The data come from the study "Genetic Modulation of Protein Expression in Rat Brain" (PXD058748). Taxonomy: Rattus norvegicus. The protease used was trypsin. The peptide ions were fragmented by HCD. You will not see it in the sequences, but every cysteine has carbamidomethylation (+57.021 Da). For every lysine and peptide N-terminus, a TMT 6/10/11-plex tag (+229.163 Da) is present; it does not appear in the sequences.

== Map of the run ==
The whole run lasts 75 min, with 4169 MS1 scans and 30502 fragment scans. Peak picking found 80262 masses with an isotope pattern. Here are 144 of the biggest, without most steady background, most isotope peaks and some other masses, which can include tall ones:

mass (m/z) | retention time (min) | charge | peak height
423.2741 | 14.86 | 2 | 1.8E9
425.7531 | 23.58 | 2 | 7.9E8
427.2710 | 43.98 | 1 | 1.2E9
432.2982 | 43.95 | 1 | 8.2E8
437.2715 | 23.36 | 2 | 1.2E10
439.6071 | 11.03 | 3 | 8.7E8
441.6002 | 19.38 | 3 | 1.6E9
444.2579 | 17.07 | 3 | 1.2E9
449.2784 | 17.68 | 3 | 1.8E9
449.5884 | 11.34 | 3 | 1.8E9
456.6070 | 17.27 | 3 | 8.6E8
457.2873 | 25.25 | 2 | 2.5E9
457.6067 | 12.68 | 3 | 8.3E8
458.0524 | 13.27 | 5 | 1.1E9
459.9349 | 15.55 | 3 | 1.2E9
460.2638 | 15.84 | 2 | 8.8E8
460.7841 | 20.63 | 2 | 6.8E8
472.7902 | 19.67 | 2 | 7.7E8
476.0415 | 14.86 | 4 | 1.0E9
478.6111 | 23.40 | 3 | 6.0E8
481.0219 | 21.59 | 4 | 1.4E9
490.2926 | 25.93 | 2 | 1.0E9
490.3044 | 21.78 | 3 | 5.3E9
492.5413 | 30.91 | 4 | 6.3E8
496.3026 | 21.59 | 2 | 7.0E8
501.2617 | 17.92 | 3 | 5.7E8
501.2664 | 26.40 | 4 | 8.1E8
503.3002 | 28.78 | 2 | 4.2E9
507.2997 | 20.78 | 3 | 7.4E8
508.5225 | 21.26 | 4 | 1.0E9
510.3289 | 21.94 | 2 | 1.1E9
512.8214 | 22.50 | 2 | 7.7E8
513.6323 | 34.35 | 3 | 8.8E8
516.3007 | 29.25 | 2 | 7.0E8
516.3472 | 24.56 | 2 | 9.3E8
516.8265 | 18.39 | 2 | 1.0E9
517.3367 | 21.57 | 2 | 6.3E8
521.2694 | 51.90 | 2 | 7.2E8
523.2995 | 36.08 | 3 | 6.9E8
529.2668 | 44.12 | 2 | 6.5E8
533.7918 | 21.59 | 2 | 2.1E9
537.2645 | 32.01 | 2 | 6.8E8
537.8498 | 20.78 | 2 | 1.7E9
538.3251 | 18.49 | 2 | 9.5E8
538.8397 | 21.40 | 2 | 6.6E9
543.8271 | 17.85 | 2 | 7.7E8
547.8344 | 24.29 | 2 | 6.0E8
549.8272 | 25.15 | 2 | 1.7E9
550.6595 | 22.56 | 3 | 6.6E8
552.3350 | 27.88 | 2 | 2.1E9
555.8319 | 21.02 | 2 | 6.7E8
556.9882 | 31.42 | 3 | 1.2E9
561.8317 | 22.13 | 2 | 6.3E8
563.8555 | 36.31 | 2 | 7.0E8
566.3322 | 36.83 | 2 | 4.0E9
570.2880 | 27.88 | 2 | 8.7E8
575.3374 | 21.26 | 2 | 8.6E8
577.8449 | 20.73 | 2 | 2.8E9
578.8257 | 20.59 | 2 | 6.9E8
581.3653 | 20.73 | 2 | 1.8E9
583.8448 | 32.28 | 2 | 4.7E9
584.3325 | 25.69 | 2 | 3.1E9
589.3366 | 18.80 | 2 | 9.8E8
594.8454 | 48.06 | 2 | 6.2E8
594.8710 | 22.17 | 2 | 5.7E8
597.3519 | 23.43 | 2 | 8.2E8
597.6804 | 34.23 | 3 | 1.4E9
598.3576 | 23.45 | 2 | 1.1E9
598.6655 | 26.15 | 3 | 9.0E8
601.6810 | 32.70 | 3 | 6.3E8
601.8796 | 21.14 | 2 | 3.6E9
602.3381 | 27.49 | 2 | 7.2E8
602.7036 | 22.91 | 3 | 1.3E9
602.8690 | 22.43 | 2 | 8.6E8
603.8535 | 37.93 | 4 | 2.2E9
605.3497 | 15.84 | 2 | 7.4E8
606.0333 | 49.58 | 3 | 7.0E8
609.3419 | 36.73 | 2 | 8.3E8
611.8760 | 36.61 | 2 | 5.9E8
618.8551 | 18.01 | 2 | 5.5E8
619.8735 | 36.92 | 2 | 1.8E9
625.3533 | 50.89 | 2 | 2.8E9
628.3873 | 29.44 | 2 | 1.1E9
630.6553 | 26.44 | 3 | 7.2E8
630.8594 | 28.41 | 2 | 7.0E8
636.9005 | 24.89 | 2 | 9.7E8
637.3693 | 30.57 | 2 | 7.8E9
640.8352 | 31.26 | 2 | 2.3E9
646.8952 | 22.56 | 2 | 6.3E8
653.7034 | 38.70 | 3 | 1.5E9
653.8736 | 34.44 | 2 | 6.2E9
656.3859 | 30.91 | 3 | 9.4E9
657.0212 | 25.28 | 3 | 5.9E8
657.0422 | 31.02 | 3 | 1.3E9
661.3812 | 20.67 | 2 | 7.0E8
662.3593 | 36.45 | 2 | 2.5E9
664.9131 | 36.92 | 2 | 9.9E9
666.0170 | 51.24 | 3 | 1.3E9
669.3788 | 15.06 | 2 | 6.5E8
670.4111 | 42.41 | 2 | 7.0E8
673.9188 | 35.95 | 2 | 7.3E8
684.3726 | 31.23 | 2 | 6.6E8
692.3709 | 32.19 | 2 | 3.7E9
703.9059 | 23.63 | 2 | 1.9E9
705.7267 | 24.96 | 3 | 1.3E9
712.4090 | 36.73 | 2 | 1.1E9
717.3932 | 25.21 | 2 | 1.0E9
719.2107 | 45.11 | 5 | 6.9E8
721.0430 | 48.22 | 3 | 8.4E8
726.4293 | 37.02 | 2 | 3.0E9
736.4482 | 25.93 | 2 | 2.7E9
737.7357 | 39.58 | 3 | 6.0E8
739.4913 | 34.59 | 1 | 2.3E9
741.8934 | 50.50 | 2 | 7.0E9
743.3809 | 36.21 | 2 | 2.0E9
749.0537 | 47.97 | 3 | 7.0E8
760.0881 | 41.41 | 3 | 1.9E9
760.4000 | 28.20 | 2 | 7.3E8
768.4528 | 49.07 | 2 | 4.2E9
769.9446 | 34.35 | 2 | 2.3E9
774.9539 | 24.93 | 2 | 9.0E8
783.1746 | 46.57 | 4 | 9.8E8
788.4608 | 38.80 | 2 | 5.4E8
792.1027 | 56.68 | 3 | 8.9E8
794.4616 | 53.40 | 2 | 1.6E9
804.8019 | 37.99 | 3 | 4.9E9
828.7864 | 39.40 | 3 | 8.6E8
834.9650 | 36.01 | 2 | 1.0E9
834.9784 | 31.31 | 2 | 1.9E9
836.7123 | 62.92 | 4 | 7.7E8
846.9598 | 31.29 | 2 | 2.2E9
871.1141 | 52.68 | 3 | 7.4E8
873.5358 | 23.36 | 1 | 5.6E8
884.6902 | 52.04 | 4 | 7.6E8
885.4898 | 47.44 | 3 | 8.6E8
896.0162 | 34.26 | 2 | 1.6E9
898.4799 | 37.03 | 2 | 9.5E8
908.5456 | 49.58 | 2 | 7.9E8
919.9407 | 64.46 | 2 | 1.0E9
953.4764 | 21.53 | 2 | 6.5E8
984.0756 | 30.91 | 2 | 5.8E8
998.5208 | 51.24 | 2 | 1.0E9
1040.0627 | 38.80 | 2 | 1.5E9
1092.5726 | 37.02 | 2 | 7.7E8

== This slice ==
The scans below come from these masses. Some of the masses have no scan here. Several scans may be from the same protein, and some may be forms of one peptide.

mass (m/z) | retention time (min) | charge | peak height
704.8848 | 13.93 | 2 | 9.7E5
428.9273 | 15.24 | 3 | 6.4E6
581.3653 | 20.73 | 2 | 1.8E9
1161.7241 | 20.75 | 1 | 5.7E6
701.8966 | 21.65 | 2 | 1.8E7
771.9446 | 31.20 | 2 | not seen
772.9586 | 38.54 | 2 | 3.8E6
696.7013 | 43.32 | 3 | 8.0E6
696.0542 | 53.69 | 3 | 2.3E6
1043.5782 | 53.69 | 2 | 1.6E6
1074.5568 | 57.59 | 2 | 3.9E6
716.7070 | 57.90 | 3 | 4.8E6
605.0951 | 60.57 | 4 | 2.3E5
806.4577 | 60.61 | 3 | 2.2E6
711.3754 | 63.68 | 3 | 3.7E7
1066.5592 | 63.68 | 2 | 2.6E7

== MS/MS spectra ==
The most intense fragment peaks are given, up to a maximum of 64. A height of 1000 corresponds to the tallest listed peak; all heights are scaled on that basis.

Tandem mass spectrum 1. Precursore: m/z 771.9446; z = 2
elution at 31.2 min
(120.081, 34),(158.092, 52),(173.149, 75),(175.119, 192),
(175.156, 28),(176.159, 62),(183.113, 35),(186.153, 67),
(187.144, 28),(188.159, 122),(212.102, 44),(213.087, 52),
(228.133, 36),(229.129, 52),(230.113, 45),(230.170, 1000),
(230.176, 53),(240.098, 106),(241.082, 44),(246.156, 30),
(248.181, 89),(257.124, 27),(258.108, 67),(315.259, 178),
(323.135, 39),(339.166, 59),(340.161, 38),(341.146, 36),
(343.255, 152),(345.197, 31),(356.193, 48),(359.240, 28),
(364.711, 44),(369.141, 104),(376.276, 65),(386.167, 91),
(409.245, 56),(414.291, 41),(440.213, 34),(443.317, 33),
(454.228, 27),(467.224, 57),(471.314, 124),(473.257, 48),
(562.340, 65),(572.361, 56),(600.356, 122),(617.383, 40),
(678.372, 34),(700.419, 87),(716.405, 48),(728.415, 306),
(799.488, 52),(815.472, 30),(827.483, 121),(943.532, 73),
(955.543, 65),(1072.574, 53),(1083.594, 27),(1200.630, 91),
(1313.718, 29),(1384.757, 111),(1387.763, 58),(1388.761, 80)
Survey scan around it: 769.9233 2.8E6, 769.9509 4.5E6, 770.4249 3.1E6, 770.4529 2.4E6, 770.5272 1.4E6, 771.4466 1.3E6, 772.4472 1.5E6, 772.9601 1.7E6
Fragment ions:
- y1 +R, 175.119
- y2 +A, 246.156
- y3 +L, 359.240
- y6 +QQT, 716.405
- y7 +V, 815.472
- y8 +Q, 943.532
- y9 +E, 1072.574
- y10 +Q, 1200.630
- b1 +I, 343.255
- b2 +Q, 471.314
- b3 +E, 600.356
- b4 +Q, 728.415
- b5 +V, 827.483
- b6 +Q, 955.543
- b7 +Q, 1083.594
- y1-NH3, 158.092
- y2-NH3, 229.129
- a1, 315.259
- a2, 443.317
- a3, 572.361
- a4, 700.419
- a5, 799.488
- int QVQ, 356.193
- int QEQ, 386.167
- whole tag, 230.170
Call: IQEQVQQTLAR, probability 0.99
Source protein: Plakophilin-2 (Pkp2, F1M7L9)

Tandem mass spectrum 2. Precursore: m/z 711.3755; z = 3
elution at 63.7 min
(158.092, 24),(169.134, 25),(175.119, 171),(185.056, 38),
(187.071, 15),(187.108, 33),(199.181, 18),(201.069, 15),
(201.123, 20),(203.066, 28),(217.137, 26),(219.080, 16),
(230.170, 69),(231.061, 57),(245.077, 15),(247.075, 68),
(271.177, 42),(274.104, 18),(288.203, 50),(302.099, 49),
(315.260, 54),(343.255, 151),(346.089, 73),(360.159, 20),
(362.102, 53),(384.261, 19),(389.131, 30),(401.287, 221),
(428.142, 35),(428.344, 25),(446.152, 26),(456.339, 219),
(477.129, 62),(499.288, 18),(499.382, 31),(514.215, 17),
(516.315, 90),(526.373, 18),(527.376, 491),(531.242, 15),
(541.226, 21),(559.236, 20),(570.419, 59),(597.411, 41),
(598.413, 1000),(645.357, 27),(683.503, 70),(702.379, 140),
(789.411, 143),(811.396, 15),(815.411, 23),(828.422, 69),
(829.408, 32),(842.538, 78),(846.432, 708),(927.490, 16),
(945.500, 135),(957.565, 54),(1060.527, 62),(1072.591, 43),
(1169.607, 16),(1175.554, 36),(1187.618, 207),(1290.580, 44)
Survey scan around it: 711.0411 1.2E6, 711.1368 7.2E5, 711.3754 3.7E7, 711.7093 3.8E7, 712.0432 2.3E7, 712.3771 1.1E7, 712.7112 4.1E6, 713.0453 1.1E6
Fragment ions:
- y1 +R, 175.119
- y2 +L, 288.203
- y3 +L, 401.287
- y4 +D, 516.315
- y5 +E, 645.357
- y6 +G, 702.379
- y7 +S, 789.411
- y8 +G, 846.432
- y9 +V, 945.500
- y10 +D, 1060.527
- y11 +D, 1175.554
- y12 +D, 1290.580
- b1 +L, 343.255
- b2 +L, 456.339
- b3 +A, 527.376
- b4 +A, 598.413
- b6 +LM, 842.538
- b7 +D, 957.565
- b8 +D, 1072.591
- b9 +D, 1187.618
- y1-NH3, 158.092
- y2-NH3, 271.177
- y3-NH3, 384.261
- y4-NH3, 499.288
- y8-H2O, 828.422
- y8-NH3, 829.408
- y9-H2O, 927.490
- b9-H2O, 1169.607
- a1, 315.260
- a2, 428.344
- a3, 499.382
- a4, 570.419
- int GE, 187.071
- int DD-CO, 203.066
- int MD-CO, 219.080
- int DD, 231.061
- int ED, 245.077
- int MD, 247.075
- int SGE, 274.104
- int GED, 302.099
- int DDD, 346.089
- int LMD, 360.159
- int MDD, 362.102
- int SGED, 389.131
- int MDDD, 477.129
- whole tag, 230.170
Call: LLAALMDDDVGSGEDLLR, probability 0.99
Source protein: Talin 2 (Tln2, D3ZA84)

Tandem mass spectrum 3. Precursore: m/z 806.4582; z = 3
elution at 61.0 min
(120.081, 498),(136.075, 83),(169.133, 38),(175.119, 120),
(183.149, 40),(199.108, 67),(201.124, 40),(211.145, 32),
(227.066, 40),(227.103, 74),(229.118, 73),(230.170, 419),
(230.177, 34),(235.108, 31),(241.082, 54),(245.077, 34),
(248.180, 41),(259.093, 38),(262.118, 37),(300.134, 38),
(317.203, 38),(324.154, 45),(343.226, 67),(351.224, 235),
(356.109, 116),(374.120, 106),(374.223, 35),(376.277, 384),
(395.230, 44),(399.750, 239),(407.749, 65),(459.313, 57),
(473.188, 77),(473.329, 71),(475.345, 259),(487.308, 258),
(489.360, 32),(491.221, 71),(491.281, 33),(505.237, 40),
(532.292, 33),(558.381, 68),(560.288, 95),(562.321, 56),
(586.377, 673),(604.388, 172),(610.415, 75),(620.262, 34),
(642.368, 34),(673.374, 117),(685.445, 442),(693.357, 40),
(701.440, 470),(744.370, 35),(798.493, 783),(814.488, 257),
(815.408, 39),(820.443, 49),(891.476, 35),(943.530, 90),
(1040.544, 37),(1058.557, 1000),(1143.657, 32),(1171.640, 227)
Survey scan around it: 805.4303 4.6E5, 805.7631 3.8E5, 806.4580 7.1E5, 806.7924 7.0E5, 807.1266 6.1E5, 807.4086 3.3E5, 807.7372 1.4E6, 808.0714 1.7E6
Fragment ions:
- y1 +K, 376.277
- y2 +V, 475.345
- y3 +E, 604.388
- y4 +P, 701.440
- y4^2+, 351.224
- y5 +P, 798.493
- y5^2+, 399.750
- b1 +S, 317.203
- b2 +G, 374.223
- b3 +L, 487.308
- b4 +V, 586.377
- b5 +V, 685.445
- b6 +E, 814.488
- b7 +E, 943.530
- b8 +D, 1058.557
- b9 +L, 1171.640
- b8-H2O, 1040.544
- a3, 459.313
- a4, 558.381
- int LP-CO, 183.149
- int PE-CO, 199.108
- int VE-CO, 201.124
- int LP, 211.145
- int ED-H2O, 227.066
- int PE, 227.103
- int VE, 229.118
- int FS, 235.108
- int EE-H2O, 241.082
- int ED, 245.077
- int EE, 259.093
- int PPE, 324.154
- int EED-H2O, 356.109
- int EED, 374.120
- int VEED, 473.188
- Imm-F, 120.081
- whole tag, 230.170
Call: SGLVVEEDLFSTLPPEVK, probability 0.99
Source protein: Volume-regulated anion channel subunit LRRC8A (Lrrc8a, Q4V8I7)

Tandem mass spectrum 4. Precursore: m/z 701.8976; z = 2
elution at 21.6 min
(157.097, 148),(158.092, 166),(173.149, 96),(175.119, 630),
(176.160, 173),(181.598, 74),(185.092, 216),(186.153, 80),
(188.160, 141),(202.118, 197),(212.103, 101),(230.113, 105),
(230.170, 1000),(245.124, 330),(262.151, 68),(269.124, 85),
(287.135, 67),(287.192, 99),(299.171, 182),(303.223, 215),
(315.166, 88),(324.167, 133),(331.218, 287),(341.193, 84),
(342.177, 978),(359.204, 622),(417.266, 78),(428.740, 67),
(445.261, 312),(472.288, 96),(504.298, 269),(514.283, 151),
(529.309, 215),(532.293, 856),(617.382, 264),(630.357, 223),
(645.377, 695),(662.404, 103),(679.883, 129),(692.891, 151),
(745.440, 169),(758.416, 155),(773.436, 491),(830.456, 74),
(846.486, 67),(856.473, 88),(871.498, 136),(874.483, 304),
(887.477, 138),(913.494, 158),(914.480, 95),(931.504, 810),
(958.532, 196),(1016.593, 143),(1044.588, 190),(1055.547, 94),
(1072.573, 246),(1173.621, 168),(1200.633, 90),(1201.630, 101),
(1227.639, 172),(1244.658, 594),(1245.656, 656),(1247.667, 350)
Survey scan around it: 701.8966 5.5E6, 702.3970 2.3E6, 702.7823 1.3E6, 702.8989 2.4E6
Fragment ions:
- y1 +R, 175.119
- y2 +S, 262.151
- y3 +P, 359.204
- y4 +I, 472.288
- y5 +G, 529.309
- y6 +T, 630.357
- y7 +Q, 758.416
- y8 +L, 871.498
- y9 +S, 958.532
- y10 +N, 1072.573
- b1 +T, 331.218
- b2 +N, 445.261
- b3 +S, 532.293
- b4 +L, 645.377
- b5 +Q, 773.436
- b6 +T, 874.483
- b7 +G, 931.504
- b8 +I, 1044.588
- y1-NH3, 158.092
- y2-NH3, 245.124
- y3-H2O, 341.193
- y3-NH3, 342.177
- y10-NH3, 1055.547
- b3-H2O, 514.283
- b6-H2O, 856.473
- b7-H2O, 913.494
- b7-NH3, 914.480
- a1, 303.223
- a2, 417.266
- a3, 504.298
- a4, 617.382
- a5, 745.440
- a6, 846.486
- a8, 1016.593
- precursor-H2O^2+, 692.891
- int PS-CO, 157.097
- int PS, 185.092
- int QT-CO, 202.118
- int QT-H2O, 212.103
- int QT, 230.113
- int QTG-H2O, 269.124
- int QTG, 287.135
- int NSL, 315.166
- whole tag, 230.170
Call: TNSLQTGIPSR, probability 0.99
Source protein: Ig-like domain-containing protein (A0ABK0M3W3)

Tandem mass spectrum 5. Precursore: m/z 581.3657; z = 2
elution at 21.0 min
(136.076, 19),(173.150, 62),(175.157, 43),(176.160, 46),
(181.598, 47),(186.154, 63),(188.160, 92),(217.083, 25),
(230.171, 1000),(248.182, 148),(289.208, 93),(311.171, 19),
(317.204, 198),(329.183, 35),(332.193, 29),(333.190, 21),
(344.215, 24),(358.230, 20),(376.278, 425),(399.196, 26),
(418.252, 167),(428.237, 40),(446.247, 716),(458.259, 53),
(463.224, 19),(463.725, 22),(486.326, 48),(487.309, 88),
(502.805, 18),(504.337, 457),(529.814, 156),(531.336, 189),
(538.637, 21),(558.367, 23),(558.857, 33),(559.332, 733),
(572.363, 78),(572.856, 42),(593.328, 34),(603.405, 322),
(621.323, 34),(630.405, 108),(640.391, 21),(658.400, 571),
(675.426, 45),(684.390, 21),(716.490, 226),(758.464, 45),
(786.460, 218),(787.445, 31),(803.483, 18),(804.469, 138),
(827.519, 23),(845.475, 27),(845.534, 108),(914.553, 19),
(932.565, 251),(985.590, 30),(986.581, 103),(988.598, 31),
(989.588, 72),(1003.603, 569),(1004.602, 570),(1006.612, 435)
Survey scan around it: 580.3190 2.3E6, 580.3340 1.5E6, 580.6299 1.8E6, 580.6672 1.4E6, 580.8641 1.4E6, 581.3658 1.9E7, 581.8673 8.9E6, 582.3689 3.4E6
Fragment ions:
- y1 +K, 376.278
- y3 +AG, 504.337
- y4 +V, 603.405
- y5 +L, 716.490
- y6 +E, 845.534
- b1 +S, 317.204
- b2 +E, 446.247
- b3 +L, 559.332
- b4 +V, 658.400
- b6 +AG, 786.460
- y3-H2O, 486.326
- y3-NH3, 487.309
- y6-H2O, 827.519
- b2-H2O, 428.237
- b4-H2O, 640.391
- a1, 289.208
- a2, 418.252
- a3, 531.336
- a4, 630.405
- a6, 758.464
- precursor-H2O^2+, 572.363
- precursor-NH3^2+, 572.856
- whole tag, 230.171
Call: SELVAGK, probability 0.90
Source protein: REST corepressor 2 (Rcor2, A0A8L2UQT1)

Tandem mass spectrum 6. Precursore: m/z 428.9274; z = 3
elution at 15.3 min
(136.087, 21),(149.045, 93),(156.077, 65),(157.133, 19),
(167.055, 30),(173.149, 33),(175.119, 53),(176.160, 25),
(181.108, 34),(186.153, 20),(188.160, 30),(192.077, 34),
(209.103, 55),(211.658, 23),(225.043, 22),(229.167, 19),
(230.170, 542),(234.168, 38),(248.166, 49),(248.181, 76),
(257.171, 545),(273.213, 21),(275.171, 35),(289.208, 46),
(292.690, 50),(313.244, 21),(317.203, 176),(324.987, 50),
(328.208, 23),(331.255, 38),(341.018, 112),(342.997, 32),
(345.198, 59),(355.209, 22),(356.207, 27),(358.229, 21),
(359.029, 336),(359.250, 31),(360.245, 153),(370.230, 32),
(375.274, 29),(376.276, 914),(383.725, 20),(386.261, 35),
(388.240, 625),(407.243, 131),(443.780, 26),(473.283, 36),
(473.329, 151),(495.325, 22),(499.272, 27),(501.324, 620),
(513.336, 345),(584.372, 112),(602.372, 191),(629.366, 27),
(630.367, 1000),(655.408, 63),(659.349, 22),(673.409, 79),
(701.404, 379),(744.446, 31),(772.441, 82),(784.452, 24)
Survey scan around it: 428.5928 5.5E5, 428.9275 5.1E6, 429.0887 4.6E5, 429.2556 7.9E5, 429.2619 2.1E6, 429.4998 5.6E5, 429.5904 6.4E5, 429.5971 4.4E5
Fragment ions:
- y1 +K, 376.276
- y2 +H, 513.336
- y2^2+, 257.171
- y3 +A, 584.372
- y3^2+, 292.690
- y4 +A, 655.408
- y4^2+, 328.208
- y5 +E, 784.452
- b1 +S, 317.203
- b2 +A, 388.240
- b3 +L, 501.324
- b4 +E, 630.367
- b5 +A, 701.404
- b6 +A, 772.441
- y1-NH3, 359.250
- y2-H2O, 495.325
- y5-H2O^2+, 383.725
- b2-H2O, 370.230
- a1, 289.208
- a2, 360.245
- a3, 473.329
- a4, 602.372
- a5, 673.409
- a6, 744.446
- int AH-CO, 181.108
- int AH, 209.103
- whole tag, 230.170
Call: SALEAAHK, probability 0.99
Source protein: Alcohol dehydrogenase class-3 (Adh5, P12711)

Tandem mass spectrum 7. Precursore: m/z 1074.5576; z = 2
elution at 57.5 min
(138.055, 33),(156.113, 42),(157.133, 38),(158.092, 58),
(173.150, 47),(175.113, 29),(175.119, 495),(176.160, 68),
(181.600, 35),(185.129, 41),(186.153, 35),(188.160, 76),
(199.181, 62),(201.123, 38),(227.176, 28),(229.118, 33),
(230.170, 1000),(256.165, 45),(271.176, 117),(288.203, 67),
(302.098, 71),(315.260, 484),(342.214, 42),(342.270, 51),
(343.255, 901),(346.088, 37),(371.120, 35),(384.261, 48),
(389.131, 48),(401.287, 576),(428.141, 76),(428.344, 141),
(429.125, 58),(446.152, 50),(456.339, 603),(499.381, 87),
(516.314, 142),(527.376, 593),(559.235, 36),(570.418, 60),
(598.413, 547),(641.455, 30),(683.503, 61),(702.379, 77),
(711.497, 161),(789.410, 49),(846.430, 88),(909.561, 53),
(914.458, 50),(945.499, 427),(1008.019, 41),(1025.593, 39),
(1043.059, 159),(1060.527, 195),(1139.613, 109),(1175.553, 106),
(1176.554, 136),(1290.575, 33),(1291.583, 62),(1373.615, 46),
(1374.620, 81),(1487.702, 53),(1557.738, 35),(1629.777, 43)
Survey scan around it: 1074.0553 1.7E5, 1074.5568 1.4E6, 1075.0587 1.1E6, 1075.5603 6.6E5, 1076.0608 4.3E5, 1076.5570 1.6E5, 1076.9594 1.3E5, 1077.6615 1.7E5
Relative to scan 2, the neutral mass is about 16.00 Da heavier. Recurring here: scan 2's y4, y6, y7, y8, y9, y10, y11 and y12.
Fragment ions:
- y1 +R, 175.119
- y2 +L, 288.203
- y3 +L, 401.287
- y4 +D, 516.314
- y6 +GE, 702.379
- y7 +S, 789.410
- y8 +G, 846.430
- y9 +V, 945.499
- y10 +D, 1060.527
- y11 +D, 1175.553
- y12 +D, 1290.575
- b1 +L, 343.255
- b2 +L, 456.339
- b3 +A, 527.376
- b4 +A, 598.413
- b5 +L, 711.497
- y1-NH3, 158.092
- y2-NH3, 271.176
- y3-NH3, 384.261
- y13-CH4SO, 1373.615
- y15-CH4SO, 1557.738
- b7-CH4SO, 909.561
- b9-CH4SO, 1139.613
- a1, 315.260
- a2, 428.344
- a3, 499.381
- a4, 570.418
- a5, 683.503
- int LA-CO, 157.133
- int LA, 185.129
- int LL-CO, 199.181
- int DL-CO, 201.123
- int LL, 227.176
- int DL, 229.118
- int LAA, 256.165
- int GED, 302.098
- int DDD, 346.088
- int SGED, 389.131
- whole tag, 230.170
- y11 M+1, 1176.554
Call: LLAALM[Oxidation]DDDVGSGEDLLR, probability 0.99
Source protein: Talin 2 (Tln2, D3ZA84)

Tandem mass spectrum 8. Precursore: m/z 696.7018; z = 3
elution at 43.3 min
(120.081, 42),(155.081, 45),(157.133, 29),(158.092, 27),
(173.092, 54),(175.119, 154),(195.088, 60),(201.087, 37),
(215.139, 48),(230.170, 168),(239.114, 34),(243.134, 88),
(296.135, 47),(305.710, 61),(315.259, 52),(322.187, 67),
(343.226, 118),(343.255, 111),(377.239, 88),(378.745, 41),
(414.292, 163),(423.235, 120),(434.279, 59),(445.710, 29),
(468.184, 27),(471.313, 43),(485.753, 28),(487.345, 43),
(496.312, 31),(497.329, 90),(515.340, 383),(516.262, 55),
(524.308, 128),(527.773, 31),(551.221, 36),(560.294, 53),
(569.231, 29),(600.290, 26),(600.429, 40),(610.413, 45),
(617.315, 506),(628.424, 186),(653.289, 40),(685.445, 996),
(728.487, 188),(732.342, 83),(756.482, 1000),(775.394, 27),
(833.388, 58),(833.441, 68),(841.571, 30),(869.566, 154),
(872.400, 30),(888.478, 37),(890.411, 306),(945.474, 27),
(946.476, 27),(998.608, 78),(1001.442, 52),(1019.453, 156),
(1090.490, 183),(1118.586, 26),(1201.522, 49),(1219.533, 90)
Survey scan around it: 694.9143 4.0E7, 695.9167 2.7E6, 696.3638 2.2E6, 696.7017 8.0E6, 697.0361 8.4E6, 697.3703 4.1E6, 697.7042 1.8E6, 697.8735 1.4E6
Fragment ions:
- y1 +R, 175.119
- y2 +F, 322.187
- y3 +T, 423.235
- y4 +H, 560.294
- y5 +G, 617.315
- y6 +D, 732.342
- y7 +T, 833.388
- y8 +G, 890.411
- y8^2+, 445.710
- y9 +E, 1019.453
- y10 +A, 1090.490
- y11 +E, 1219.533
- b1 +L, 343.255
- b2 +A, 414.292
- b3 +T, 515.340
- b4 +L, 628.424
- b5 +G, 685.445
- b6 +A, 756.482
- b7 +L, 869.566
- b8 +E, 998.608
- b15^2+, 833.441
- y1-NH3, 158.092
- y5-NH3, 600.290
- y8-H2O, 872.400
- y9-H2O, 1001.442
- y11-H2O, 1201.522
- b3-H2O, 497.329
- b4-H2O, 610.413
- a1, 315.259
- a3, 487.345
- a4, 600.429
- a6, 728.487
- a7, 841.571
- int AT-H2O, 155.081
- int AT, 173.092
- int GH, 195.088
- int EA, 201.087
- int TL, 215.139
- int HT, 239.114
- int LE, 243.134
- int GHT, 296.135
- Imm-F, 120.081
- whole tag, 230.170
Call: LATLGALEAEGTDGHTFR, probability 0.99
Source protein: Ectonucleoside triphosphate diphosphohydrolase 5 (Entpd5, Q6P6S9)

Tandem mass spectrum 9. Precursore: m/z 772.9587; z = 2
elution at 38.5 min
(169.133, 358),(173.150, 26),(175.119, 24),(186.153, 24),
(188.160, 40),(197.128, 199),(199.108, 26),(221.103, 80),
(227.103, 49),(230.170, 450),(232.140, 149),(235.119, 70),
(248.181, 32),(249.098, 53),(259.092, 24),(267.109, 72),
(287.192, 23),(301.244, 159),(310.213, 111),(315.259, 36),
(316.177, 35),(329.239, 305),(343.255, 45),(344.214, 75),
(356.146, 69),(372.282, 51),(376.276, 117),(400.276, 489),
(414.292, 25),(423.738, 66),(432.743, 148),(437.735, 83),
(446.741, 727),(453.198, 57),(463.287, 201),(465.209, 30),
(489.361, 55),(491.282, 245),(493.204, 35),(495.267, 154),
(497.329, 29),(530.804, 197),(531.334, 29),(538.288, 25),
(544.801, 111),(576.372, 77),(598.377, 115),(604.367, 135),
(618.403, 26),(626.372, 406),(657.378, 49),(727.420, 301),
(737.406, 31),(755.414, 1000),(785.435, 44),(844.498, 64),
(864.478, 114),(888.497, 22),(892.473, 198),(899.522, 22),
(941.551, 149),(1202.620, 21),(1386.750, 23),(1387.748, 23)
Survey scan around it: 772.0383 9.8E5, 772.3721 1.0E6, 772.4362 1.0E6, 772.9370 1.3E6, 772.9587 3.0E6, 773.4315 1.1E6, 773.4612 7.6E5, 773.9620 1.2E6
Fragment ions:
- y1 +K, 376.276
- y2 +I, 489.361
- y3 +E, 618.403
- y5 +PE, 844.498
- y6 +P, 941.551
- b1 +G, 287.192
- b2 +G, 344.214
- b3 +F, 491.282
- b4 +L, 604.367
- a3, 463.287
- a4, 576.372
- whole tag, 230.170
Call: GGFLPPEEIK, probability 0.90
Source protein: 5'-3' exoribonuclease (Xrn2, A6K799)

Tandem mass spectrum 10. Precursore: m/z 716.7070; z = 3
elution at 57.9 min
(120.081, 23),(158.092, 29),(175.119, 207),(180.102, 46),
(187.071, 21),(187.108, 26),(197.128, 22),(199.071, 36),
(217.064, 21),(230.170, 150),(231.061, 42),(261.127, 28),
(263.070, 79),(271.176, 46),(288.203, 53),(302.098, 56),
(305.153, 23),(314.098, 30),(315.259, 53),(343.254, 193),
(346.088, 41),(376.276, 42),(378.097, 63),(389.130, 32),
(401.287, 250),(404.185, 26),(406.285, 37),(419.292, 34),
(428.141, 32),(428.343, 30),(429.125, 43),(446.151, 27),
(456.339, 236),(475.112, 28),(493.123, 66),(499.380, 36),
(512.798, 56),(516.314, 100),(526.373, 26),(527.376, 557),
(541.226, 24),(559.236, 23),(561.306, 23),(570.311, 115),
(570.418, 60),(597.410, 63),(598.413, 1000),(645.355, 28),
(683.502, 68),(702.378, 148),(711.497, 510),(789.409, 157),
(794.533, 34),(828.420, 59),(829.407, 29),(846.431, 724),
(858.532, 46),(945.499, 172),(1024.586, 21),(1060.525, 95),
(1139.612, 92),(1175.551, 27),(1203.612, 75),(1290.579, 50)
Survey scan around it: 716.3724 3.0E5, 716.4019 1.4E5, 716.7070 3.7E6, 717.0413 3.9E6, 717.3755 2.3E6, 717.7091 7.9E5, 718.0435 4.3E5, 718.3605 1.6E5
Same neutral mass as scan 7, in a different charge state and at about the same time. The peaks in common include that scan's y4, y6, y7, y8, y9, y10, y11 and y12.
Fragment ions:
- y1 +R, 175.119
- y2 +L, 288.203
- y3 +L, 401.287
- y4 +D, 516.314
- y5 +E, 645.355
- y6 +G, 702.378
- y7 +S, 789.409
- y8 +G, 846.431
- y9 +V, 945.499
- y10 +D, 1060.525
- y11 +D, 1175.551
- y12 +D, 1290.579
- b1 +L, 343.254
- b2 +L, 456.339
- b3 +A, 527.376
- b4 +A, 598.413
- b5 +L, 711.497
- b6 +M[Oxidation], 858.532
- b9 +DDD, 1203.612
- y1-NH3, 158.092
- y2-NH3, 271.176
- y8-H2O, 828.420
- y8-NH3, 829.407
- b6-CH4SO, 794.533
- b8-CH4SO, 1024.586
- b9-CH4SO, 1139.612
- a1, 315.259
- a2, 428.343
- a3, 499.380
- a4, 570.418
- a5, 683.502
- int GE, 187.071
- int DD, 231.061
- int LM[Oxidation], 261.127
- int M[Oxidation]D, 263.070
- int GED, 302.098
- int DDD, 346.088
- int M[Oxidation]DD, 378.097
- int SGED, 389.130
- int M[Oxidation]DDD, 493.123
- whole tag, 230.170
Call: LLAALM[Oxidation]DDDVGSGEDLLR, probability 0.99
Source protein: Talin 2 (Tln2, D3ZA84)

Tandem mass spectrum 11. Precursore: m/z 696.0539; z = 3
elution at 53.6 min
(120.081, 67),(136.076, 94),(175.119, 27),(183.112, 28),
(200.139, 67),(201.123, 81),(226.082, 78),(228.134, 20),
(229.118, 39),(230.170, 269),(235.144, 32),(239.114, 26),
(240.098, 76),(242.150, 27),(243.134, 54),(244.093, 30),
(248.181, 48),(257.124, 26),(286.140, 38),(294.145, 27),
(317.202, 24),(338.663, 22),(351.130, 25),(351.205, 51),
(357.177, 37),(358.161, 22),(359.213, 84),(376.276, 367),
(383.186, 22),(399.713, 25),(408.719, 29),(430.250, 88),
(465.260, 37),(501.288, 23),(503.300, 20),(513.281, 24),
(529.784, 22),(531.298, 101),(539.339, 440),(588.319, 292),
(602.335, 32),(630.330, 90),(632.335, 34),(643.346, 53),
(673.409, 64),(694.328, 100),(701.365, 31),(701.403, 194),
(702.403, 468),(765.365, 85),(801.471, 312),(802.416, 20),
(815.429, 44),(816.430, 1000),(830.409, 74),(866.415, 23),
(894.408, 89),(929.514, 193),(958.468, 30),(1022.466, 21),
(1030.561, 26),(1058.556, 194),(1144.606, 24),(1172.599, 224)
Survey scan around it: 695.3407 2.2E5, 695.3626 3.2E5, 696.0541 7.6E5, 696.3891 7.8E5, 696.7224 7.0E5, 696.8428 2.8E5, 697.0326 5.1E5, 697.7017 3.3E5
Fragment ions:
- y1 +K, 376.276
- y2 +Y, 539.339
- y3 +Y, 702.403
- y4 +V, 801.471
- b1 +E, 359.213
- b2 +A, 430.250
- b3 +T, 531.298
- b4 +G, 588.319
- b5 +I, 701.403
- b6 +D, 816.430
- b7 +L, 929.514
- b8 +E, 1058.556
- b9 +N, 1172.599
- a3, 503.300
- a5, 673.409
- a8, 1030.561
- a9, 1144.606
- int NI-CO, 200.139
- int ID-CO, 201.123
- int EN-H2O, 226.082
- int NI, 228.134
- int ID, 229.118
- int LE, 243.134
- int EN, 244.093
- int GID, 286.140
- int LEN, 357.177
- int DLE, 358.161
- Imm-Y, 136.076
- whole tag, 230.170
Call: EATGIDLENIVYYK, probability 0.99
Source protein: F-actin monooxygenase (Mical3, A0A8I6A4K7)

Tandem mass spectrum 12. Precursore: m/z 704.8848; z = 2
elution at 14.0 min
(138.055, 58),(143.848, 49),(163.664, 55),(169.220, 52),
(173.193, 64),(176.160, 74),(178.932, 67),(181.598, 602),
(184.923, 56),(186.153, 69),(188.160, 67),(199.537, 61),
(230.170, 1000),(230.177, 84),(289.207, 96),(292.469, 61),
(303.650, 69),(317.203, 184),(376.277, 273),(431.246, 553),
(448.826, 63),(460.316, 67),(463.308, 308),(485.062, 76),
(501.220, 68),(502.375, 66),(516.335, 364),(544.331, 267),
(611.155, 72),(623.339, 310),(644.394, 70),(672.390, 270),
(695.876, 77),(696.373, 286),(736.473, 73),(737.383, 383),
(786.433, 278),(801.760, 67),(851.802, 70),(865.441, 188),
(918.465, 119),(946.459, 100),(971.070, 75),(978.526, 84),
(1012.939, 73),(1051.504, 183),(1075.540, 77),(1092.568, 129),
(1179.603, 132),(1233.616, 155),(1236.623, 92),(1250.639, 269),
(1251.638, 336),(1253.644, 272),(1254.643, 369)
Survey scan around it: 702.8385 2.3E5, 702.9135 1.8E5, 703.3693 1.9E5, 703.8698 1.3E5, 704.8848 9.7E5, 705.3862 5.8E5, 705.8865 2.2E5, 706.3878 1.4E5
Fragment ions:
- y1 +K, 376.277
- y2 +S, 463.308
- y3 +C, 623.339
- y4 +N, 737.383
- y5 +Q, 865.441
- y6 +L, 978.526
- y7 +N, 1092.568
- b1 +S, 317.203
- b2 +N, 431.246
- b3 +L, 544.331
- b4 +Q, 672.390
- b5 +N, 786.433
- b6 +C, 946.459
- y7-NH3, 1075.540
- a1, 289.207
- a3, 516.335
- a4, 644.394
- a6, 918.465
- precursor-H2O^2+, 695.876
- precursor-NH3^2+, 696.373
- whole tag, 230.170
Call: SNLQNCSK, probability 0.99
Source protein: DNA polymerase delta subunit 3 (Pold3, A0A8I6G366)

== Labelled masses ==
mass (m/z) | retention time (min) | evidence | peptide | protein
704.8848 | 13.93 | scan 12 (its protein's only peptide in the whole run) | SNLQNCSK | Pold3 (rests on one peptide)
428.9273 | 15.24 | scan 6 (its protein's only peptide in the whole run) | SALEAAHK | Adh5 (rests on one peptide)
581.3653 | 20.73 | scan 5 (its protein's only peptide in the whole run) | SELVAGK | Rcor2 (rests on one peptide)
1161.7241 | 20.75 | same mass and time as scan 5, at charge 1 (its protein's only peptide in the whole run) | SELVAGK | Rcor2 (rests on one peptide)
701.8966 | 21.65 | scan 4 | TNSLQTGIPSR | Ig-like domain-containing protein (A0ABK0M3W3)
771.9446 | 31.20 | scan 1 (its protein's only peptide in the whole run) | IQEQVQQTLAR | Pkp2 (rests on one peptide)
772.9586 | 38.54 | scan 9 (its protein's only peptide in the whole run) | GGFLPPEEIK | Xrn2 (rests on one peptide)
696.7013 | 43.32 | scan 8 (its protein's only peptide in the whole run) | LATLGALEAEGTDGHTFR | Entpd5 (rests on one peptide)
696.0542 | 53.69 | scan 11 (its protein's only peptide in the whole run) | EATGIDLENIVYYK | Mical3 (rests on one peptide)
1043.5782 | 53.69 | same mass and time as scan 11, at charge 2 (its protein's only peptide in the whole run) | EATGIDLENIVYYK | Mical3 (rests on one peptide)
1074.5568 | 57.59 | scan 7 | LLAALM[Oxidation]DDDVGSGEDLLR | Tln2
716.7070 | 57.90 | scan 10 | LLAALM[Oxidation]DDDVGSGEDLLR | Tln2
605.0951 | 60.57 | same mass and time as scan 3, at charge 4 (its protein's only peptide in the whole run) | SGLVVEEDLFSTLPPEVK | Lrrc8a (rests on one peptide)
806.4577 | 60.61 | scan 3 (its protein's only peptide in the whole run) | SGLVVEEDLFSTLPPEVK | Lrrc8a (rests on one peptide)
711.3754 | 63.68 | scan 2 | LLAALMDDDVGSGEDLLR | Tln2
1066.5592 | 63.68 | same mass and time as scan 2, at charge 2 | LLAALMDDDVGSGEDLLR | Tln2